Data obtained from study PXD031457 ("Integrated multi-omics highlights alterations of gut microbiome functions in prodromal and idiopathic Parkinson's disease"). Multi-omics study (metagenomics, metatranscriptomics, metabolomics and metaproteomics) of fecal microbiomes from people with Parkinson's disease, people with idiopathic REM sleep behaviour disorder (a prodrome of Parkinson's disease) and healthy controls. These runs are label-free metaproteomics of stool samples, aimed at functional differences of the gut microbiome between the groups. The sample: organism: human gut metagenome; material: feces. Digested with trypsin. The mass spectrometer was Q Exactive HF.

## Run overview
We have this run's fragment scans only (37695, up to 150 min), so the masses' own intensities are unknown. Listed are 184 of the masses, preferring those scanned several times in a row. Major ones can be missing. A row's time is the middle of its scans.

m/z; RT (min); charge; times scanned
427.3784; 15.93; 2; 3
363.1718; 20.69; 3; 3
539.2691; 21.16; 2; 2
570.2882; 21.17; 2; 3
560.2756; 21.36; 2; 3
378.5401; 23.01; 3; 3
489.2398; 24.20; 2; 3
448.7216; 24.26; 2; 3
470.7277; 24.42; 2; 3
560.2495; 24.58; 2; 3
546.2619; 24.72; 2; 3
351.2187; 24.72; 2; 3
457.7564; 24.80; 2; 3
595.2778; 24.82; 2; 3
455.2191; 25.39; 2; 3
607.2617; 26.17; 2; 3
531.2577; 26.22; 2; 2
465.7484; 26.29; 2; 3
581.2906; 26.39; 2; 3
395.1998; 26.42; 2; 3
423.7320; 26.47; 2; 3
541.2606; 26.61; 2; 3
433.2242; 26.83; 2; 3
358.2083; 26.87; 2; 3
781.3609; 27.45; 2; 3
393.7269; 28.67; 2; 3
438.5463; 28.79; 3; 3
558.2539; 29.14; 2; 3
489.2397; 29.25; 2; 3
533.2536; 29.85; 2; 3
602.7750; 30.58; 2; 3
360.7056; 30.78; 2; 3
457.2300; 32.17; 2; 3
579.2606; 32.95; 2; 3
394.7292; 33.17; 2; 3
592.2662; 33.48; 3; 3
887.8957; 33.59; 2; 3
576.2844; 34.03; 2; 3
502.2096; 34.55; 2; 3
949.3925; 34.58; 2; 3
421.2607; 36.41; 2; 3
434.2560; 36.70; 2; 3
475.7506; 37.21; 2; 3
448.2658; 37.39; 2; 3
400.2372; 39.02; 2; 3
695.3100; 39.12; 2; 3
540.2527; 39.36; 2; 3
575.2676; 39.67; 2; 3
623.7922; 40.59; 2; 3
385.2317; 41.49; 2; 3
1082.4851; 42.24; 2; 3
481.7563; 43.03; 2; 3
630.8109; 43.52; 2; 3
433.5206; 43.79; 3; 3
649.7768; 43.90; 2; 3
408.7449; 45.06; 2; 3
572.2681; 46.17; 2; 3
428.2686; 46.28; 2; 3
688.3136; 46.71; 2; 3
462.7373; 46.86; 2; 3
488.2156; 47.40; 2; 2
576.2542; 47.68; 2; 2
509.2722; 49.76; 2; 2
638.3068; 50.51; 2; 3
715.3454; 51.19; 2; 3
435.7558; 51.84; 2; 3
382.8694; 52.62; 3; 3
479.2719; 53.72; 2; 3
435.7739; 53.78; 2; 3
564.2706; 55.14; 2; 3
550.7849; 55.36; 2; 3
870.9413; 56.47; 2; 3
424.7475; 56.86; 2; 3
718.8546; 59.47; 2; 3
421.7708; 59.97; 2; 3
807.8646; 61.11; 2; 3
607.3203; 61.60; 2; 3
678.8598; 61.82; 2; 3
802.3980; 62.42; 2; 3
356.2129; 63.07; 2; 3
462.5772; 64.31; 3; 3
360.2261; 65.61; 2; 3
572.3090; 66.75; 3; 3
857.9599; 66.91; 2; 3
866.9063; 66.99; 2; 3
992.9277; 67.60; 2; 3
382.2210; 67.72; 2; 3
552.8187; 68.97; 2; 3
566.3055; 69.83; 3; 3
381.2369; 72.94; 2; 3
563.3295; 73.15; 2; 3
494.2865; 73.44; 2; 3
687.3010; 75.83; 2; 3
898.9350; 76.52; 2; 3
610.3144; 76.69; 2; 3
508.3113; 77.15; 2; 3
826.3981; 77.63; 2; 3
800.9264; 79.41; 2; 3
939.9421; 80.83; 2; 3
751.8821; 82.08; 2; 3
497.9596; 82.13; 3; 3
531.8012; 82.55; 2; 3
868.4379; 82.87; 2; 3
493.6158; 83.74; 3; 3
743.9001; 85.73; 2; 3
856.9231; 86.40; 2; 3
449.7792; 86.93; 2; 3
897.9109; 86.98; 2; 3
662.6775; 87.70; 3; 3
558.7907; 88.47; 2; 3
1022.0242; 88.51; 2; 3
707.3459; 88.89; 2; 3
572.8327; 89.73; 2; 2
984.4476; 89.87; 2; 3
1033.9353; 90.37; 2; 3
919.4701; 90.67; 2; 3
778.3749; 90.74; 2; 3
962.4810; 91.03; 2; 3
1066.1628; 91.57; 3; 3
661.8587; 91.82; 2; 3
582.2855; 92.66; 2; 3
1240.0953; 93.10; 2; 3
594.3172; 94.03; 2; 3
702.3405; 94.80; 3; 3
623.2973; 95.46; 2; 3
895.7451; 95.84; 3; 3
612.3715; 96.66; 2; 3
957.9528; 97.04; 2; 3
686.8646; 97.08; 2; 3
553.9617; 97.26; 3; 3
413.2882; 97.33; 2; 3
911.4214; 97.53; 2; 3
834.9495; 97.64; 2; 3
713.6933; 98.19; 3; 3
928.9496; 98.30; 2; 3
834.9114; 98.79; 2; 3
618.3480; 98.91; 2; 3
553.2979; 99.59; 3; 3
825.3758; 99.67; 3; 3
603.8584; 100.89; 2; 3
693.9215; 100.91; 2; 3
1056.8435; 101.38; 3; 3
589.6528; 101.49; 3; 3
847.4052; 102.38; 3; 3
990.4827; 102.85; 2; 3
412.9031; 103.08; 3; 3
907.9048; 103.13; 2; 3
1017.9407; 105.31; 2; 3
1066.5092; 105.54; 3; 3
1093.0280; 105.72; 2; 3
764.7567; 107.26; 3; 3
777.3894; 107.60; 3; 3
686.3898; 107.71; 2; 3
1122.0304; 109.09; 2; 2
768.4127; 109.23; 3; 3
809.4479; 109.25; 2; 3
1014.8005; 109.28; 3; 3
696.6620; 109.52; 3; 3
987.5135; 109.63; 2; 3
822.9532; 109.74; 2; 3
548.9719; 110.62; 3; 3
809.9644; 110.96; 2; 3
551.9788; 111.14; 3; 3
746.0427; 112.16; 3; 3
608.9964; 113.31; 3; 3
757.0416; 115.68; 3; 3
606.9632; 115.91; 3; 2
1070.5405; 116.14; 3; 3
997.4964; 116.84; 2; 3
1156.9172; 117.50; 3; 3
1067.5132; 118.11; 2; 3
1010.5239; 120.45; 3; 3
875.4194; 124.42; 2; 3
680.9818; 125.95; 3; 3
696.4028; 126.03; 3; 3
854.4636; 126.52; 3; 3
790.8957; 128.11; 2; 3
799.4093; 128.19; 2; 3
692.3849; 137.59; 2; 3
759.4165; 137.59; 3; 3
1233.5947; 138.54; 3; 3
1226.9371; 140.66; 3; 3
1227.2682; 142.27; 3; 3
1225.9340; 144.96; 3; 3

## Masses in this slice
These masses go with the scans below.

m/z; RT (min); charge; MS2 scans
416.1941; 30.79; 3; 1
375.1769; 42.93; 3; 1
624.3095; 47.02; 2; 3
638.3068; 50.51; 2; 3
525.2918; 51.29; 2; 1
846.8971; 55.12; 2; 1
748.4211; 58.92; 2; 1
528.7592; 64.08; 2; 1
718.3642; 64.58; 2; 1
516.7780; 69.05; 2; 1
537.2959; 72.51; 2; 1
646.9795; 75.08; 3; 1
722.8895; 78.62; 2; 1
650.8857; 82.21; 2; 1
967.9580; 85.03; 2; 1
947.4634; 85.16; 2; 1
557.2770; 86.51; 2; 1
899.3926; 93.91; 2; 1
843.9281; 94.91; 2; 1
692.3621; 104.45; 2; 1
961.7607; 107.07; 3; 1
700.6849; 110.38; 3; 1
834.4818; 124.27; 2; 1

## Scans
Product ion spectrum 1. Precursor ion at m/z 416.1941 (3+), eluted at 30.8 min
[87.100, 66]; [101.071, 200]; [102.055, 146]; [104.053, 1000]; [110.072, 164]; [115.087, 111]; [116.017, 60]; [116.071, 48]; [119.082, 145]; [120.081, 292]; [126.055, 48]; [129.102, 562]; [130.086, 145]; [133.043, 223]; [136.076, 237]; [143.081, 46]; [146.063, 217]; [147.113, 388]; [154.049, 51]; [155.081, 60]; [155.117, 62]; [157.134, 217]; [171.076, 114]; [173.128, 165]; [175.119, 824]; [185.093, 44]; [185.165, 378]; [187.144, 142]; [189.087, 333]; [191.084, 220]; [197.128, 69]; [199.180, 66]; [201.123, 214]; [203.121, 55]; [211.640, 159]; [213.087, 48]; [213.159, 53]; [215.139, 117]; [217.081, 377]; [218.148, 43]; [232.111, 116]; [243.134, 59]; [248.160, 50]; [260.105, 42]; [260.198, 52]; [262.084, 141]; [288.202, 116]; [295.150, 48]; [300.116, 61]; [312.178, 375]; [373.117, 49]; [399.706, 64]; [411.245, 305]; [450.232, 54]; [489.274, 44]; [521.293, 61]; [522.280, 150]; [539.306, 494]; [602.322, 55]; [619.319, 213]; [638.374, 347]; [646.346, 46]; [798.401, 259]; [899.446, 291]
Ion assignments: 175.119 is y_1 +R, 312.178 is y_2 +H, 411.245 is y_3 +V, 539.306 is y_4 +Q, 638.374 is y_5 +V, 798.401 is y_6 +C(cam), 399.706 is y_6 2+, 899.446 is y_7 +T, 450.232 is y_7 2+, 295.150 is y_2-NH3, 521.293 is y_4-H2O, 522.280 is y_4-NH3, 191.084 is a_2, 189.087 is int(SE-CO), 217.081 is int(SE), 232.111 is int(C(cam)V-CO), 260.105 is int(C(cam)V), 262.084 is int(TC(cam)), 101.071 is Imm-Q, 102.055 is Imm-E, 104.053 is Imm-M, 110.072 is Imm-H, 133.043 is Imm-C(cam)
Interpretation: MSETC(cam)VQVHR
P(correct): 99%

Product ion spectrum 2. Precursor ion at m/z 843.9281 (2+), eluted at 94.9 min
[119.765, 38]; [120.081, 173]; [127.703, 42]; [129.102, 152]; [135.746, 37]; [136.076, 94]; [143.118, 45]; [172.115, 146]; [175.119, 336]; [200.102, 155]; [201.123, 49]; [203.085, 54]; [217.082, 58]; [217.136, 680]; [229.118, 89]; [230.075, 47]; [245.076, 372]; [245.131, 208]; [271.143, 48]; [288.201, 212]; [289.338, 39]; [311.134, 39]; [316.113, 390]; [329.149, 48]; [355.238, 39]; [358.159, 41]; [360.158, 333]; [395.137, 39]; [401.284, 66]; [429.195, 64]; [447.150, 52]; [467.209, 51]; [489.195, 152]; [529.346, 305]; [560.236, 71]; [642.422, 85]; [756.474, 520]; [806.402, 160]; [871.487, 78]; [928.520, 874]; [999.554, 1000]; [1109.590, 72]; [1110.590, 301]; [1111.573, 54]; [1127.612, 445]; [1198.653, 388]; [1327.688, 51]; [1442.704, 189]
Ion assignments: -
Interpretation: unassigned

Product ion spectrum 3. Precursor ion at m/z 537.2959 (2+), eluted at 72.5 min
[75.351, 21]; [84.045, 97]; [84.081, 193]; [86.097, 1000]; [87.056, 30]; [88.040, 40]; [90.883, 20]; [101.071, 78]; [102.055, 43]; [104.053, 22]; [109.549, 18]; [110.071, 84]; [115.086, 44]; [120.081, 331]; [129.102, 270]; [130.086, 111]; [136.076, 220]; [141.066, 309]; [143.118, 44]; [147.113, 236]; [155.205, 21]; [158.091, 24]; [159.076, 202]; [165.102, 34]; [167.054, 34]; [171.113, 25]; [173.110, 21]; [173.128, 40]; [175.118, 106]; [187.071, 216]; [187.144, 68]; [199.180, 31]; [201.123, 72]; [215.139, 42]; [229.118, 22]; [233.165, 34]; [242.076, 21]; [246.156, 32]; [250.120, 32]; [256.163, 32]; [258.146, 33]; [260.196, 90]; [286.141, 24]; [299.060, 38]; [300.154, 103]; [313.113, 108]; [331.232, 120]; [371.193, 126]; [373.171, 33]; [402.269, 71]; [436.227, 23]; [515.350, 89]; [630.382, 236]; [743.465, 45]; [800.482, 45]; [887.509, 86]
Ion assignments: 147.113 is y_1 +K, 260.196 is y_2 +L, 331.232 is y_3 +A, 402.269 is y_4 +A, 515.350 is y_5 +L, 630.382 is y_6 +D, 743.465 is y_7 +I, 800.482 is y_8 +G, 887.509 is y_9 +S, 187.071 is b_2 +AD, 129.102 is y_1-H2O, 130.086 is y_1-NH3, 313.113 is b_4-H2O, 159.076 is a_2, 143.118 is int(GI-CO), 171.113 is int(GI), 201.123 is int(ID-CO), 229.118 is int(ID), 256.163 is int(LAA), 258.146 is int(SGI), 286.141 is int(GID), 300.154 is int(DLA), 371.193 is int(DLAA), 373.171 is int(DSGI), 84.081 is Imm-K-NH3, 86.097 is Imm-L/I, 88.040 is Imm-D
Interpretation: ADSGIDLAALK
P(correct): 99%

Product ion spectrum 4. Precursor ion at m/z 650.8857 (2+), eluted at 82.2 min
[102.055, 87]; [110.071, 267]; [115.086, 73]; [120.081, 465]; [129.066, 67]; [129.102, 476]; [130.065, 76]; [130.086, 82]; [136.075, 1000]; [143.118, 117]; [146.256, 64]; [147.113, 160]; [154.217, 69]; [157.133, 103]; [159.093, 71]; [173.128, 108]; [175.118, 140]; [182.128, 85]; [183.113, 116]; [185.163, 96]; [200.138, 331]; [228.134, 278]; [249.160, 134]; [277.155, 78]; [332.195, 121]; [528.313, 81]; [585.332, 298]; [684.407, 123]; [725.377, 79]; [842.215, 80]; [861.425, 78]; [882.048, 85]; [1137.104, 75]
Ion assignments: 147.113 is y_1 +K, 332.195 is y_4 +GAG, 528.313 is y_6 +PV, 585.332 is y_7 +G, 684.407 is y_8 +V, 228.134 is b_2 +QV, 129.102 is y_1-H2O, 130.086 is y_1-NH3, 200.138 is a_2, 129.066 is int(GA), 249.160 is int(LY-CO), 277.155 is int(LY), 136.075 is Imm-Y
Interpretation: QVLYLVGPVGAGK
P(correct): 99%

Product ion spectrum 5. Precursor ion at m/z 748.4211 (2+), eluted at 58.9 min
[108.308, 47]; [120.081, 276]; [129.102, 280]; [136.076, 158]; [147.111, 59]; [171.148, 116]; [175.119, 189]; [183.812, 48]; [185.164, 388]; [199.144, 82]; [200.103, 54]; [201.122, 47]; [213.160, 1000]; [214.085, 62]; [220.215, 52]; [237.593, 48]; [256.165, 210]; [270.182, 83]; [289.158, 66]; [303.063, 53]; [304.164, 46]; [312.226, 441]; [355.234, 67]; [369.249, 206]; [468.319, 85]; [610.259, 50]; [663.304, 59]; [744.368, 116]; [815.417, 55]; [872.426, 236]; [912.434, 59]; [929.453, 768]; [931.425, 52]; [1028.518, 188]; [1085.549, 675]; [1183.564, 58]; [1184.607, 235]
Ion assignments: 175.119 is y_1 +R, 289.158 is y_2 +N, 744.368 is y_7, 815.417 is y_8 +A, 872.426 is y_9 +G, 929.453 is y_10 +G, 1028.518 is y_11 +V, 1085.549 is y_12 +G, 1184.607 is y_13 +V, 213.160 is b_2 +IV, 312.226 is b_3 +V, 468.319 is b_5 +VG, 912.434 is y_10-NH3, 185.164 is a_2, 171.148 is int(VV-CO), 199.144 is int(VV), 256.165 is int(VVG), 355.234 is int(VVVG)
Interpretation: IVVVGVGGAGNNAVNR
P(correct): 99%

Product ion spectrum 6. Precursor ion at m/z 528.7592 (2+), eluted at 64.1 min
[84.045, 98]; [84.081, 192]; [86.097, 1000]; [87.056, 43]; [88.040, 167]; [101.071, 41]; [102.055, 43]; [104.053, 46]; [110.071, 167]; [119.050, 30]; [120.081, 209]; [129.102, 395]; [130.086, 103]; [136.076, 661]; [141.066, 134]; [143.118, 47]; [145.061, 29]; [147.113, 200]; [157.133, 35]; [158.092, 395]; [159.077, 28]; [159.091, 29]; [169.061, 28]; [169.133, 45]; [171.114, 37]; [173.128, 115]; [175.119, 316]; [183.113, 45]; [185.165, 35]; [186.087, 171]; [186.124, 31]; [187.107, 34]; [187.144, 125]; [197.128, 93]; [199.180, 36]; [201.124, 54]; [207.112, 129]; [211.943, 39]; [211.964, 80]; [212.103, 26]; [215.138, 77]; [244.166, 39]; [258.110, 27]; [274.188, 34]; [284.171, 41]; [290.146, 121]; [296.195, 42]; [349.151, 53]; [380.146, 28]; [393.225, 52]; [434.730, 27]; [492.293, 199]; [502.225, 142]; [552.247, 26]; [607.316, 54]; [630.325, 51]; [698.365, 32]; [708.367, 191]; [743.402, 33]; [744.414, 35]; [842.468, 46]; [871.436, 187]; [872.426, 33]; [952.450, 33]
Ion assignments: 175.119 is y_1 +R, 393.225 is y_3 +FA, 492.293 is y_4 +V, 607.316 is y_5 +D, 708.367 is y_6 +T, 871.436 is y_7 +Y, 186.087 is b_2 +NA, 349.151 is b_3 +Y, 169.061 is b_2-NH3, 87.056 is a_1, 158.092 is a_2, 380.146 is int(YTD), 88.040 is Imm-D, 120.081 is Imm-F, 136.076 is Imm-Y
Interpretation: NAYTDVFAR
P(correct): 99%

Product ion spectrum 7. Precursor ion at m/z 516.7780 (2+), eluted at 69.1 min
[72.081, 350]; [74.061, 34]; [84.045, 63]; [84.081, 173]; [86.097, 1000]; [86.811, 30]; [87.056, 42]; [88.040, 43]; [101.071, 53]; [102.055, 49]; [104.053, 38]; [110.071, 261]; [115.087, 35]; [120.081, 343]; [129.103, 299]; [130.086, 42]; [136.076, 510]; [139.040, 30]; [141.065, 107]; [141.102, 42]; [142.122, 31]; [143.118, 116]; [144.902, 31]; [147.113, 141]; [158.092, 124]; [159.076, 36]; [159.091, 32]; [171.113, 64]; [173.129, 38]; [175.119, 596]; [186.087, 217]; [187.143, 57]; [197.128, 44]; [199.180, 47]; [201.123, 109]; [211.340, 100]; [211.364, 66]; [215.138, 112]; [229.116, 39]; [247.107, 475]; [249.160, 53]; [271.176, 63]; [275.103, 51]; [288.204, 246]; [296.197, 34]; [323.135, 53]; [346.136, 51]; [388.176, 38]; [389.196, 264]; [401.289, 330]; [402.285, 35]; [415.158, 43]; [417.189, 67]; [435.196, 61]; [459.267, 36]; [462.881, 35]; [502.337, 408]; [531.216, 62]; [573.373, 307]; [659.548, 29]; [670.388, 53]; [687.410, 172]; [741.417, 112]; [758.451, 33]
Ion assignments: 175.119 is y_1 +R, 288.204 is y_2 +L, 401.289 is y_3 +L, 502.337 is y_4 +T, 573.373 is y_5 +A, 687.410 is y_6 +N, 758.451 is y_7 +A, 275.103 is b_2 +(pyro)-QY, 346.136 is b_3 +A, 531.216 is b_5 +NA, 158.092 is y_1-NH3, 271.176 is y_2-NH3, 670.388 is y_6-NH3, 741.417 is y_7-NH3, 84.045 is a_1, 247.107 is a_2, 186.087 is int(AN), 187.143 is int(TL-CO), 197.128 is int(TL-H2O), 215.138 is int(TL), 74.061 is Imm-T, 86.097 is Imm-L/I, 87.056 is Imm-N, 101.071 is Imm-Q, 136.076 is Imm-Y
Interpretation: (pyro)-QYANATLLR
P(correct): 99%

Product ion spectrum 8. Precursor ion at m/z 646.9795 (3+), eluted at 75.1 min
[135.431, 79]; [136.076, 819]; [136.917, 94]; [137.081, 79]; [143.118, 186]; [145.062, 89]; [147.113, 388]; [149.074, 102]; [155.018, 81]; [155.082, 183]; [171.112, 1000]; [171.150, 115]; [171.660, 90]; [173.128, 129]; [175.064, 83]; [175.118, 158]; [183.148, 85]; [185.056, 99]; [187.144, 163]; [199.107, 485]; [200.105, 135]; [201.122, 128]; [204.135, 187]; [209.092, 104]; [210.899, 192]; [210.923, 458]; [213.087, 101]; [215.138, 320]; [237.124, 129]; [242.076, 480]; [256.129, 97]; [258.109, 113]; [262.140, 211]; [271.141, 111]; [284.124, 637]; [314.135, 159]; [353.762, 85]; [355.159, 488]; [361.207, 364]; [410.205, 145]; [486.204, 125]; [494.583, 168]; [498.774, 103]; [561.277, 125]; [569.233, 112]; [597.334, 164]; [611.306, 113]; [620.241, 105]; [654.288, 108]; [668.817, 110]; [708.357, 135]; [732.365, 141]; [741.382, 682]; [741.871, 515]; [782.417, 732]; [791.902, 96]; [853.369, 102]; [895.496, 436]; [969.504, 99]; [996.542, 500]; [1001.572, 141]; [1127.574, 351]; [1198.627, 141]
Ion assignments: 147.113 is y_1 +K, 262.140 is y_2 +D, 361.207 is y_3 +V, 597.334 is y_5 +HV, 782.417 is y_7 +GQ, 895.496 is y_8 +I, 996.542 is y_9 +T, 498.774 is y_9 2+, 1127.574 is y_10 +M, 1198.627 is y_11 +A, 741.382 is y_14 2+ +PGE, 791.902 is y_15 2+ +T, 145.062 is b_2 +GS, 708.357 is y_6-NH3, 732.365 is y_14-H2O 2+, 242.076 is b_3-H2O, 256.129 is int(TPG), 258.109 is int(GEA), 284.124 is int(PGE), 314.135 is int(DPT), 355.159 is int(PGEA), 486.204 is int(PGEAM)
Interpretation: GSDPTPGEAMTIGQHVVDK
P(correct): 99%

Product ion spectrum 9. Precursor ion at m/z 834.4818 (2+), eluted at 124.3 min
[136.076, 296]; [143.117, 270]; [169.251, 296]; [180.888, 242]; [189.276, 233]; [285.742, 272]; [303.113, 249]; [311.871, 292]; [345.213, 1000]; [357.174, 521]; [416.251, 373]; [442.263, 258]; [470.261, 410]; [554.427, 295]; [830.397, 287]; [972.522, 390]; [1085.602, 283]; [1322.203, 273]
Ion assignments: 345.213 is y_3 +PTK, 416.251 is y_4 +A, 972.522 is y_10, 1085.602 is y_11 +L, 470.261 is b_5, 143.117 is a_2, 442.263 is a_5
Interpretation: GIIDAILSGAILDAPTK
P(correct): 90%

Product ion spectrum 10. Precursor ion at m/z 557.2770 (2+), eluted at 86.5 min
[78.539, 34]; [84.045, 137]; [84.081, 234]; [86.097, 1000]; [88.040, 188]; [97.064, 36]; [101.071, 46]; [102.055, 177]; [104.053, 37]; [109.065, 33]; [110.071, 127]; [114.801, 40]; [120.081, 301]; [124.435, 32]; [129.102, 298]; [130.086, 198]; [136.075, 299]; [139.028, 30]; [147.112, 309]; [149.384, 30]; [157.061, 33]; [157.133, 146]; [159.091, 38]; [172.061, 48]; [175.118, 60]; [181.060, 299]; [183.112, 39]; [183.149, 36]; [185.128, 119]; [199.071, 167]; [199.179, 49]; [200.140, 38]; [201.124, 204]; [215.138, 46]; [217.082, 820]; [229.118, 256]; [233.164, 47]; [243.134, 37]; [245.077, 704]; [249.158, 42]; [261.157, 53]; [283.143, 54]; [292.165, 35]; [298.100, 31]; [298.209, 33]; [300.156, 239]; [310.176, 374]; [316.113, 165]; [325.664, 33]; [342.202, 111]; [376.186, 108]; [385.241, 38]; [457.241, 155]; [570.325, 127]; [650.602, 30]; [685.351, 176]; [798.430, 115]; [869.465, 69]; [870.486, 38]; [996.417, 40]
Ion assignments: 147.112 is y_1 +K, 310.176 is y_2 +Y, 457.241 is y_3 +F, 570.325 is y_4 +L, 685.351 is y_5 +D, 798.430 is y_6 +L, 869.465 is y_7 +A, 245.077 is b_2 +DE, 316.113 is b_3 +A, 129.102 is y_1-H2O, 130.086 is y_1-NH3, 292.165 is y_2-H2O, 298.100 is b_3-H2O, 88.040 is a_1, 217.082 is a_2, 157.133 is int(AL-CO), 185.128 is int(AL), 229.118 is int(LD), 233.164 is int(LF-CO), 261.157 is int(LF), 300.156 is int(ALD), 342.202 is int(LDL), 376.186 is int(DLF), 84.045 is Imm-E-H2O, 84.081 is Imm-K-NH3, 86.097 is Imm-L/I, 102.055 is Imm-E, 120.081 is Imm-F, 136.075 is Imm-Y
Interpretation: DEALDLFYK
P(correct): 99%

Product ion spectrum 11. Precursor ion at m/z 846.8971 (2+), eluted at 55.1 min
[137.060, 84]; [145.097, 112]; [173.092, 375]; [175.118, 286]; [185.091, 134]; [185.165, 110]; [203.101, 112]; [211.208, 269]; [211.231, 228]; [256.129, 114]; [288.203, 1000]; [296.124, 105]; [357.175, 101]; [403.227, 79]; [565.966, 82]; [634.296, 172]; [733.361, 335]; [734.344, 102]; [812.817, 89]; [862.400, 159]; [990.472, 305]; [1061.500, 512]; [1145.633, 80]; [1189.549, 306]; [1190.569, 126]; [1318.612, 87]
Ion assignments: 175.118 is y_1 +R, 288.203 is y_2 +I, 634.296 is y_5 +C(cam)GE, 733.361 is y_6 +V, 862.400 is y_7 +E, 990.472 is y_8 +Q, 1061.500 is y_9 +A, 1189.549 is y_10 +Q, 1318.612 is y_11 +E, 173.092 is b_2 +TA, 256.129 is b_3-H2O, 357.175 is b_4-H2O, 145.097 is a_2, 185.091 is int(TT-H2O), 203.101 is int(TT)
Interpretation: TATTEQAQEVC(cam)GEIR
P(correct): 99%

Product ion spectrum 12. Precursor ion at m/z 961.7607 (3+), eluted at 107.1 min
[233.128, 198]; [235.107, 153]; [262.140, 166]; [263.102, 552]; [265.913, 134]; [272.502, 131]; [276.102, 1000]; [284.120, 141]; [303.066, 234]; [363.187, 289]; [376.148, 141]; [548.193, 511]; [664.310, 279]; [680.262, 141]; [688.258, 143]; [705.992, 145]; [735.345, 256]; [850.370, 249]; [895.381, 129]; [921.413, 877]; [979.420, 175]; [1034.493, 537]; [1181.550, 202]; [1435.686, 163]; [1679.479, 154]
Ion assignments: 262.140 is y_2 +DK, 363.187 is y_3 +T, 664.310 is y_6 +TEA, 735.345 is y_7 +A, 850.370 is y_8 +D, 921.413 is y_9 +A, 1034.493 is y_10 +L, 1181.550 is y_11 +F, 263.102 is b_2 +DF, 895.381 is b_7, 979.420 is b_8-NH3, 235.107 is a_2, 376.148 is int(PYD), 548.193 is int(PYDGD)
Interpretation: DFIQNNYTPYDGDASFLADATEATDK isolated at M+1
P(correct): 90%

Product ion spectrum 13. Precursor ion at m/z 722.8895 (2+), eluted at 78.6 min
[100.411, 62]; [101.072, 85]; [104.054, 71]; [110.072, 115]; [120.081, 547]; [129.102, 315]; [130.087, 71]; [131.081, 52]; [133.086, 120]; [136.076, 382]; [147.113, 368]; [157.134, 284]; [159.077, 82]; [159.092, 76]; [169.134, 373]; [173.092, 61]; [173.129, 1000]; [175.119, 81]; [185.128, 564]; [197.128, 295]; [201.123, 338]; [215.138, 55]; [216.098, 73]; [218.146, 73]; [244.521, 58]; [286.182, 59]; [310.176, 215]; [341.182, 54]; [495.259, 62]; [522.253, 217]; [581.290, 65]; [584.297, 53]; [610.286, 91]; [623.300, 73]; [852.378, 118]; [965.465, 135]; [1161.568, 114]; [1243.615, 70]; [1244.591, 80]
Ion assignments: 147.113 is y_1 +K, 310.176 is y_2 +Y, 522.253 is y_4 +PD, 623.300 is y_5 +T, 852.378 is y_7 +ND, 965.465 is y_8 +I, 1161.568 is y_10 +PV, 581.290 is y_10 2+, 185.128 is b_2 +LA, 129.102 is y_1-H2O, 130.087 is y_1-NH3, 1243.615 is y_11-NH3, 157.134 is a_2, 136.076 is Imm-Y
Interpretation: LAVPVINDTPDYK
P(correct): 99%

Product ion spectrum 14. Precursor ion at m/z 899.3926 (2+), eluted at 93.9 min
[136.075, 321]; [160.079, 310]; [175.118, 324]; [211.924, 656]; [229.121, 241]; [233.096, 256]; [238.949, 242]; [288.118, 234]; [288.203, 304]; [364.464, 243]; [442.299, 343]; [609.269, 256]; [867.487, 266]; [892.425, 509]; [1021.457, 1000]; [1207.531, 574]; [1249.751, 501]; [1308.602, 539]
Ion assignments: 175.118 is y_1 +R, 288.203 is y_2 +I, 892.425 is y_7, 1021.457 is y_8 +E, 1207.531 is y_9 +W, 1308.602 is y_10 +T, 233.096 is b_2 +MT, 288.118 is int(GET)
Interpretation: MTAGETWESC(cam)LDEIR
P(correct): 99%

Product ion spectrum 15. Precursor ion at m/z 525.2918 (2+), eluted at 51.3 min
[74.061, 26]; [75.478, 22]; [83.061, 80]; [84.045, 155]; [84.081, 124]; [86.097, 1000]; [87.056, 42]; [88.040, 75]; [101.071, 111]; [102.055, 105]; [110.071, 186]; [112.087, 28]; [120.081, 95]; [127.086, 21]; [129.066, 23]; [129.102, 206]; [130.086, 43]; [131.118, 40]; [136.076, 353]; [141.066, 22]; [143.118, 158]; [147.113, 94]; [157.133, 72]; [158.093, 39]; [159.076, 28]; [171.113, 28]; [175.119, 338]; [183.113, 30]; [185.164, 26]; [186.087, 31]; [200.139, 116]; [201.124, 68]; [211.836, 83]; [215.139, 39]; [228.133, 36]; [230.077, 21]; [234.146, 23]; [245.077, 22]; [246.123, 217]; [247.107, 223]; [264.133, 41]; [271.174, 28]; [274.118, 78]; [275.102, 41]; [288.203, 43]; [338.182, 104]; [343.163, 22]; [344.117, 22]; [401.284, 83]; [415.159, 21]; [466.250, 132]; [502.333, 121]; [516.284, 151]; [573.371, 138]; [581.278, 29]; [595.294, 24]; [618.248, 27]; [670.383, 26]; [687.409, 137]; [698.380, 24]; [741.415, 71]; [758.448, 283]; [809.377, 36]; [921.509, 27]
Compared with scan 7, this peptide measures about 17.03 Da heavier. The peaks in common include scan 7's y_1, y_2, y_3, y_4, y_5, y_6 and y_7.
Ion assignments: 175.119 is y_1 +R, 288.203 is y_2 +L, 401.284 is y_3 +L, 502.333 is y_4 +T, 573.371 is y_5 +A, 687.409 is y_6 +N, 758.448 is y_7 +A, 921.509 is y_8 +Y, 158.093 is y_1-NH3, 271.174 is y_2-NH3, 670.383 is y_6-NH3, 741.415 is y_7-NH3, 274.118 is b_2-H2O, 275.102 is b_2-NH3, 101.071 is a_1, 264.133 is a_2, 516.284 is parent-H2O 2+, 186.087 is int(AN), 215.139 is int(TL), 74.061 is Imm-T, 84.045 is Imm-Q-NH3, 86.097 is Imm-L/I, 87.056 is Imm-N, 112.087 is Imm-R-NH3, 136.076 is Imm-Y
Interpretation: QYANATLLR
P(correct): 99%

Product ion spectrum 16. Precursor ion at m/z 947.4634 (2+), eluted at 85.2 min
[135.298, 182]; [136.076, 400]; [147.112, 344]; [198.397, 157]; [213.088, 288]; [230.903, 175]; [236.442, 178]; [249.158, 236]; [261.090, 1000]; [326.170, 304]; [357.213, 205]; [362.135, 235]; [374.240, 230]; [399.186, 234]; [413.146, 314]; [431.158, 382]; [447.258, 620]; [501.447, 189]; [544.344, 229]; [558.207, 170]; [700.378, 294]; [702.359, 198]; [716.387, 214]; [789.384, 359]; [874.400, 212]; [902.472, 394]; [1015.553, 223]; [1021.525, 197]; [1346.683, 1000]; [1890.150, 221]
Ion assignments: 147.112 is y_1 +K, 374.240 is y_3 +QV, 544.344 is y_5 +AV, 716.387 is y_7 +GD, 1021.525 is y_10 +YAA, 1346.683 is y_13 +PDI, 261.090 is b_2 +ME, 362.135 is b_3 +T, 357.213 is y_3-NH3, 431.158 is b_4-H2O, 326.170 is int(PDI), 399.186 is int(SVPD), 136.076 is Imm-Y
Interpretation: METSVPDIYAAGDAVQVK
P(correct): 90%

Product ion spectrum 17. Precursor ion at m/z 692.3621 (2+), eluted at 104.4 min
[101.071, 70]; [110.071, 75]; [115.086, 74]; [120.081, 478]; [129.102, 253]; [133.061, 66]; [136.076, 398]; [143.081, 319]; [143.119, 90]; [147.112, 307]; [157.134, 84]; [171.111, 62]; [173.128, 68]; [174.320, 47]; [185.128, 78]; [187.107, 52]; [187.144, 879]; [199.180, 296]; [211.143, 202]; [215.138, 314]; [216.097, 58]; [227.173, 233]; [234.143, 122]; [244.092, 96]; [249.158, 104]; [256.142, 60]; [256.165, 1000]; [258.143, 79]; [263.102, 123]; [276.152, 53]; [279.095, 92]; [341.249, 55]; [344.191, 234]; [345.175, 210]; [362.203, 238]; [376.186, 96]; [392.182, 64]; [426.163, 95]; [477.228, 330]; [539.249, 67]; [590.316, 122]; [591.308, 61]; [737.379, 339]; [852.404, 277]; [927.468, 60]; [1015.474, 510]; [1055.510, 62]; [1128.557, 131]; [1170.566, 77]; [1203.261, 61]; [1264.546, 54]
Ion assignments: -
Interpretation: unidentified

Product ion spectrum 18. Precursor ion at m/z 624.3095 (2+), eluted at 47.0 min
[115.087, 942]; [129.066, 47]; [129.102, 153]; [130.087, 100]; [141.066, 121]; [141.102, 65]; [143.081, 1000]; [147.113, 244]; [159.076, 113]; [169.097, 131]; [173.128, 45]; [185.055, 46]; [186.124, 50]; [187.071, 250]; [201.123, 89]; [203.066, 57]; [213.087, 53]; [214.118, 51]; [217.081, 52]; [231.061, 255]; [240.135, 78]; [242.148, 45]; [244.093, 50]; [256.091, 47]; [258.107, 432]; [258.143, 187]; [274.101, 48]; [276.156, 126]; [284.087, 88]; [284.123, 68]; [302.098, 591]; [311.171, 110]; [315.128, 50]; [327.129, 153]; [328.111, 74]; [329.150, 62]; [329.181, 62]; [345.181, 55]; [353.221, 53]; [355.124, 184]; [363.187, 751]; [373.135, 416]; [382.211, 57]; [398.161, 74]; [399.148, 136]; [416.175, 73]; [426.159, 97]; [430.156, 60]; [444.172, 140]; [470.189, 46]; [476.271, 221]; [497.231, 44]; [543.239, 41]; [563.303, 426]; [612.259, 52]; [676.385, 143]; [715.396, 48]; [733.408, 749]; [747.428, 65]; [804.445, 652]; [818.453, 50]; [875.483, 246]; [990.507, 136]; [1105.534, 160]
Ion assignments: 147.113 is y_1 +K, 276.156 is y_2 +E, 363.187 is y_3 +S, 476.271 is y_4 +I, 563.303 is y_5 +S, 676.385 is y_6 +L, 733.408 is y_7 +G, 804.445 is y_8 +A, 875.483 is y_9 +A, 990.507 is y_10 +D, 1105.534 is y_11 +D, 143.081 is b_2 +AA, 258.107 is b_3 +D, 373.135 is b_4 +D, 444.172 is b_5 +A, 129.102 is y_1-H2O, 130.087 is y_1-NH3, 258.143 is y_2-H2O, 345.181 is y_3-H2O, 715.396 is y_7-H2O, 355.124 is b_4-H2O, 426.159 is b_5-H2O, 115.087 is a_2, 416.175 is a_5, 129.066 is int(AG), 159.076 is int(AD-CO), 173.128 is int(LS-CO), 187.071 is int(AD), 201.123 is int(LS), 203.066 is int(DD-CO), 217.081 is int(SE), 231.061 is int(DD), 242.148 is int(AGL), 302.098 is int(ADD), 315.128 is int(DAAG), 329.181 is int(AGLS)
Interpretation: AADDAAGLSISEK
P(correct): 99%

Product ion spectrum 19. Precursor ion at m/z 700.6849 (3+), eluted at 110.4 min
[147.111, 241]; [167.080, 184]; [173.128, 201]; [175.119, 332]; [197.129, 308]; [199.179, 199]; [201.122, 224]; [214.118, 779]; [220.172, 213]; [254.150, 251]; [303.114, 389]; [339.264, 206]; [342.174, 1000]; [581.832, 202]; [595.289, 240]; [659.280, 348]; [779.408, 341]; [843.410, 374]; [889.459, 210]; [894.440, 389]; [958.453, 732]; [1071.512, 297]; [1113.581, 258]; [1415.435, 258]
Ion assignments: 175.119 is y_1 +R, 659.280 is y_5, 843.410 is y_7 +AI, 958.453 is y_8 +D, 1071.512 is y_9 +L, 214.118 is b_2 +VN, 342.174 is b_3 +Q, 595.289 is y_5-CH4SO, 779.408 is y_7-CH4SO, 894.440 is y_8-CH4SO, 173.128 is int(SL-CO), 201.122 is int(SL)
Interpretation: VNQIGSLSETLDAIEM(ox)AHR
P(correct): 90%

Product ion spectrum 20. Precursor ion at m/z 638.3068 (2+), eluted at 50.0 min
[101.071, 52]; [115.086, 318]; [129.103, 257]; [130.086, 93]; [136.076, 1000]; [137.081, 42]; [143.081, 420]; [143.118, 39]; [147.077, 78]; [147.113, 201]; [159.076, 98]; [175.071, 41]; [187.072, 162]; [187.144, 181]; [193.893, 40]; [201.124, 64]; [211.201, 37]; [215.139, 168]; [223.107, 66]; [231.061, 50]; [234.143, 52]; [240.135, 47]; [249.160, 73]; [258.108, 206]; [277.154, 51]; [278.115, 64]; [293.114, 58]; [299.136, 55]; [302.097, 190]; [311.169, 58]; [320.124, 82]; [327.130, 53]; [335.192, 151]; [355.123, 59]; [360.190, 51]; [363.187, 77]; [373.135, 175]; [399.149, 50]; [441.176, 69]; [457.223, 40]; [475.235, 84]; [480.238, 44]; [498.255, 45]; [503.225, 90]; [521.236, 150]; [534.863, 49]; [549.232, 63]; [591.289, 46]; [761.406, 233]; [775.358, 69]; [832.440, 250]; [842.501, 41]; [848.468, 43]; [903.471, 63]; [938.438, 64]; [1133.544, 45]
Relative to scan 18, the neutral mass is about 27.99 Da heavier. Shared peaks include that scan's b_2, b_3, b_4, y_1 and y_3. Moved by the same mass: that scan's y_7 to 761.406, y_8 to 832.440, y_9 to 903.471.
Ion assignments: 147.113 is y_1 +K, 363.187 is y_3 +SE, 761.406 is y_7, 832.440 is y_8 +A, 903.471 is y_9 +A, 143.081 is b_2 +AA, 258.108 is b_3 +D, 373.135 is b_4 +D, 129.103 is y_1-H2O, 130.086 is y_1-NH3, 355.123 is b_4-H2O, 115.086 is a_2, 302.097 is int(ADD)
Interpretation: AADDAAGLS(fo)ISEK
P(correct): 85%

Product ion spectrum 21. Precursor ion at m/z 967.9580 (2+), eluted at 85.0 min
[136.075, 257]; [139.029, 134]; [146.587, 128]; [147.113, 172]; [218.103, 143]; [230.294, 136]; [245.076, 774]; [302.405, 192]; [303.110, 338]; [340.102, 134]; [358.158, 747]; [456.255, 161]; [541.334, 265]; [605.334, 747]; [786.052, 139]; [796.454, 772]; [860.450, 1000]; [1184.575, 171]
Ion assignments: 147.113 is y_1 +K, 605.334 is y_5, 860.450 is y_8 +PGT, 245.076 is b_2 +ED, 358.158 is b_3 +L, 541.334 is y_5-CH4SO, 796.454 is y_8-CH4SO
Interpretation: EDLITDDC(cam)LPGTPTM(ox)LK
P(correct): 90%

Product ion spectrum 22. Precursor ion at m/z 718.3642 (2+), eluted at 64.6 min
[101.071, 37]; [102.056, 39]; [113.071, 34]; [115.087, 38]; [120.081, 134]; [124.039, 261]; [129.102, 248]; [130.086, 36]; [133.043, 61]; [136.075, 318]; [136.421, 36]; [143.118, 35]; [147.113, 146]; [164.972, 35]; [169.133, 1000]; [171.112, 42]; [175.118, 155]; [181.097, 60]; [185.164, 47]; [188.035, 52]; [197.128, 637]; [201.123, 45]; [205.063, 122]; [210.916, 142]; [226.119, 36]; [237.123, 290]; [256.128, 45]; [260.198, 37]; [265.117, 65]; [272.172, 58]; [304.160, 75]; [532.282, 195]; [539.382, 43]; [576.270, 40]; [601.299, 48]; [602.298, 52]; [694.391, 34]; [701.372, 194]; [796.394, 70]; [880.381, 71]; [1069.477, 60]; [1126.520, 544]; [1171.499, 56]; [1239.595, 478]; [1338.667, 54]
Ion assignments: 175.118 is y_1 +R, 272.172 is y_2 +P, 532.282 is y_4 +PY, 796.394 is y_6 +TY, 1069.477 is y_9 +GSE, 1126.520 is y_10 +G, 1239.595 is y_11 +L, 1338.667 is y_12 +V, 197.128 is b_2 +PV, 169.133 is a_2, 143.118 is int(LG-CO), 171.112 is int(LG), 237.123 is int(TY-CO), 265.117 is int(TY), 102.056 is Imm-E, 136.075 is Imm-Y
Interpretation: PVLGGSETYPYPR
P(correct): 99%

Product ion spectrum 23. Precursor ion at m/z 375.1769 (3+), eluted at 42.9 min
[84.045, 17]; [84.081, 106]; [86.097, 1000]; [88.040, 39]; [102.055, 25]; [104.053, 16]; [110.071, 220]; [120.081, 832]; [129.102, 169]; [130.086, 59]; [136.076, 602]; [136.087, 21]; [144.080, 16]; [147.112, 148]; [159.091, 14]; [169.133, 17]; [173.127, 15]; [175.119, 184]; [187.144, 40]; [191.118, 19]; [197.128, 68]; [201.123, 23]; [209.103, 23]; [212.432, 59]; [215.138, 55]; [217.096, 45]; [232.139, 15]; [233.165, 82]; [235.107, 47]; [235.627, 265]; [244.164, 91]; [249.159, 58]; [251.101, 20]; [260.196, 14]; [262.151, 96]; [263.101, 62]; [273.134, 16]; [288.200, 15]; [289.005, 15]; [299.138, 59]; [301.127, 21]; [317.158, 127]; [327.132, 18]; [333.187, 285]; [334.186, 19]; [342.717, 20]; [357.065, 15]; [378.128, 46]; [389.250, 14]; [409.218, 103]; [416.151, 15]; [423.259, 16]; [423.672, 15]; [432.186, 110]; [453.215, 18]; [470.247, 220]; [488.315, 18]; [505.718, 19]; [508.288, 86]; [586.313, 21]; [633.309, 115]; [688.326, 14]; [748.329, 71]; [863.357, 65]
Ion assignments: 175.119 is y_1 +R, 262.151 is y_2 +S, 333.187 is y_3 +A, 470.247 is y_4 +H, 235.627 is y_4 2+, 633.309 is y_5 +Y, 317.158 is y_5 2+, 748.329 is y_6 +D, 863.357 is y_7 +D, 432.186 is y_7 2+, 505.718 is y_8 2+ +F, 453.215 is y_4-NH3, 423.672 is y_7-NH3 2+, 233.165 is a_2, 209.103 is int(HA), 235.107 is int(FD-CO), 263.101 is int(FD), 273.134 is int(YH-CO), 301.127 is int(YH), 378.128 is int(FDD), 86.097 is Imm-L/I, 88.040 is Imm-D, 110.071 is Imm-H, 120.081 is Imm-F, 136.076 is Imm-Y
Interpretation: LFDDYHASR
P(correct): 99%

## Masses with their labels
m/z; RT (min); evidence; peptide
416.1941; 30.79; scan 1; MSETC(cam)VQVHR
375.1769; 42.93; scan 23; LFDDYHASR
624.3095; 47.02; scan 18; AADDAAGLSISEK
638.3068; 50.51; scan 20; AADDAAGLS(fo)ISEK
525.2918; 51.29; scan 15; QYANATLLR
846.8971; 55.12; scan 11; TATTEQAQEVC(cam)GEIR
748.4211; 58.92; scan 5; IVVVGVGGAGNNAVNR
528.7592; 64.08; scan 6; NAYTDVFAR
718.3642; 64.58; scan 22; PVLGGSETYPYPR
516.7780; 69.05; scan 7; (pyro)-QYANATLLR
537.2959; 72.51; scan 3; ADSGIDLAALK
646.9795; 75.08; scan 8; GSDPTPGEAMTIGQHVVDK
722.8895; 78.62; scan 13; LAVPVINDTPDYK
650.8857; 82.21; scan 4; QVLYLVGPVGAGK
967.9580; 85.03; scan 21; EDLITDDC(cam)LPGTPTM(ox)LK
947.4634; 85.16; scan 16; METSVPDIYAAGDAVQVK
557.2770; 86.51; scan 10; DEALDLFYK
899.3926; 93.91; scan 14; MTAGETWESC(cam)LDEIR
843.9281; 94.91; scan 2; not assigned
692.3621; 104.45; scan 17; not assigned
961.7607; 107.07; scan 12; DFIQNNYTPYDGDASFLADATEATDK isolated at M+1
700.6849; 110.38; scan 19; VNQIGSLSETLDAIEM(ox)AHR
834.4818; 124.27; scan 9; GIIDAILSGAILDAPTK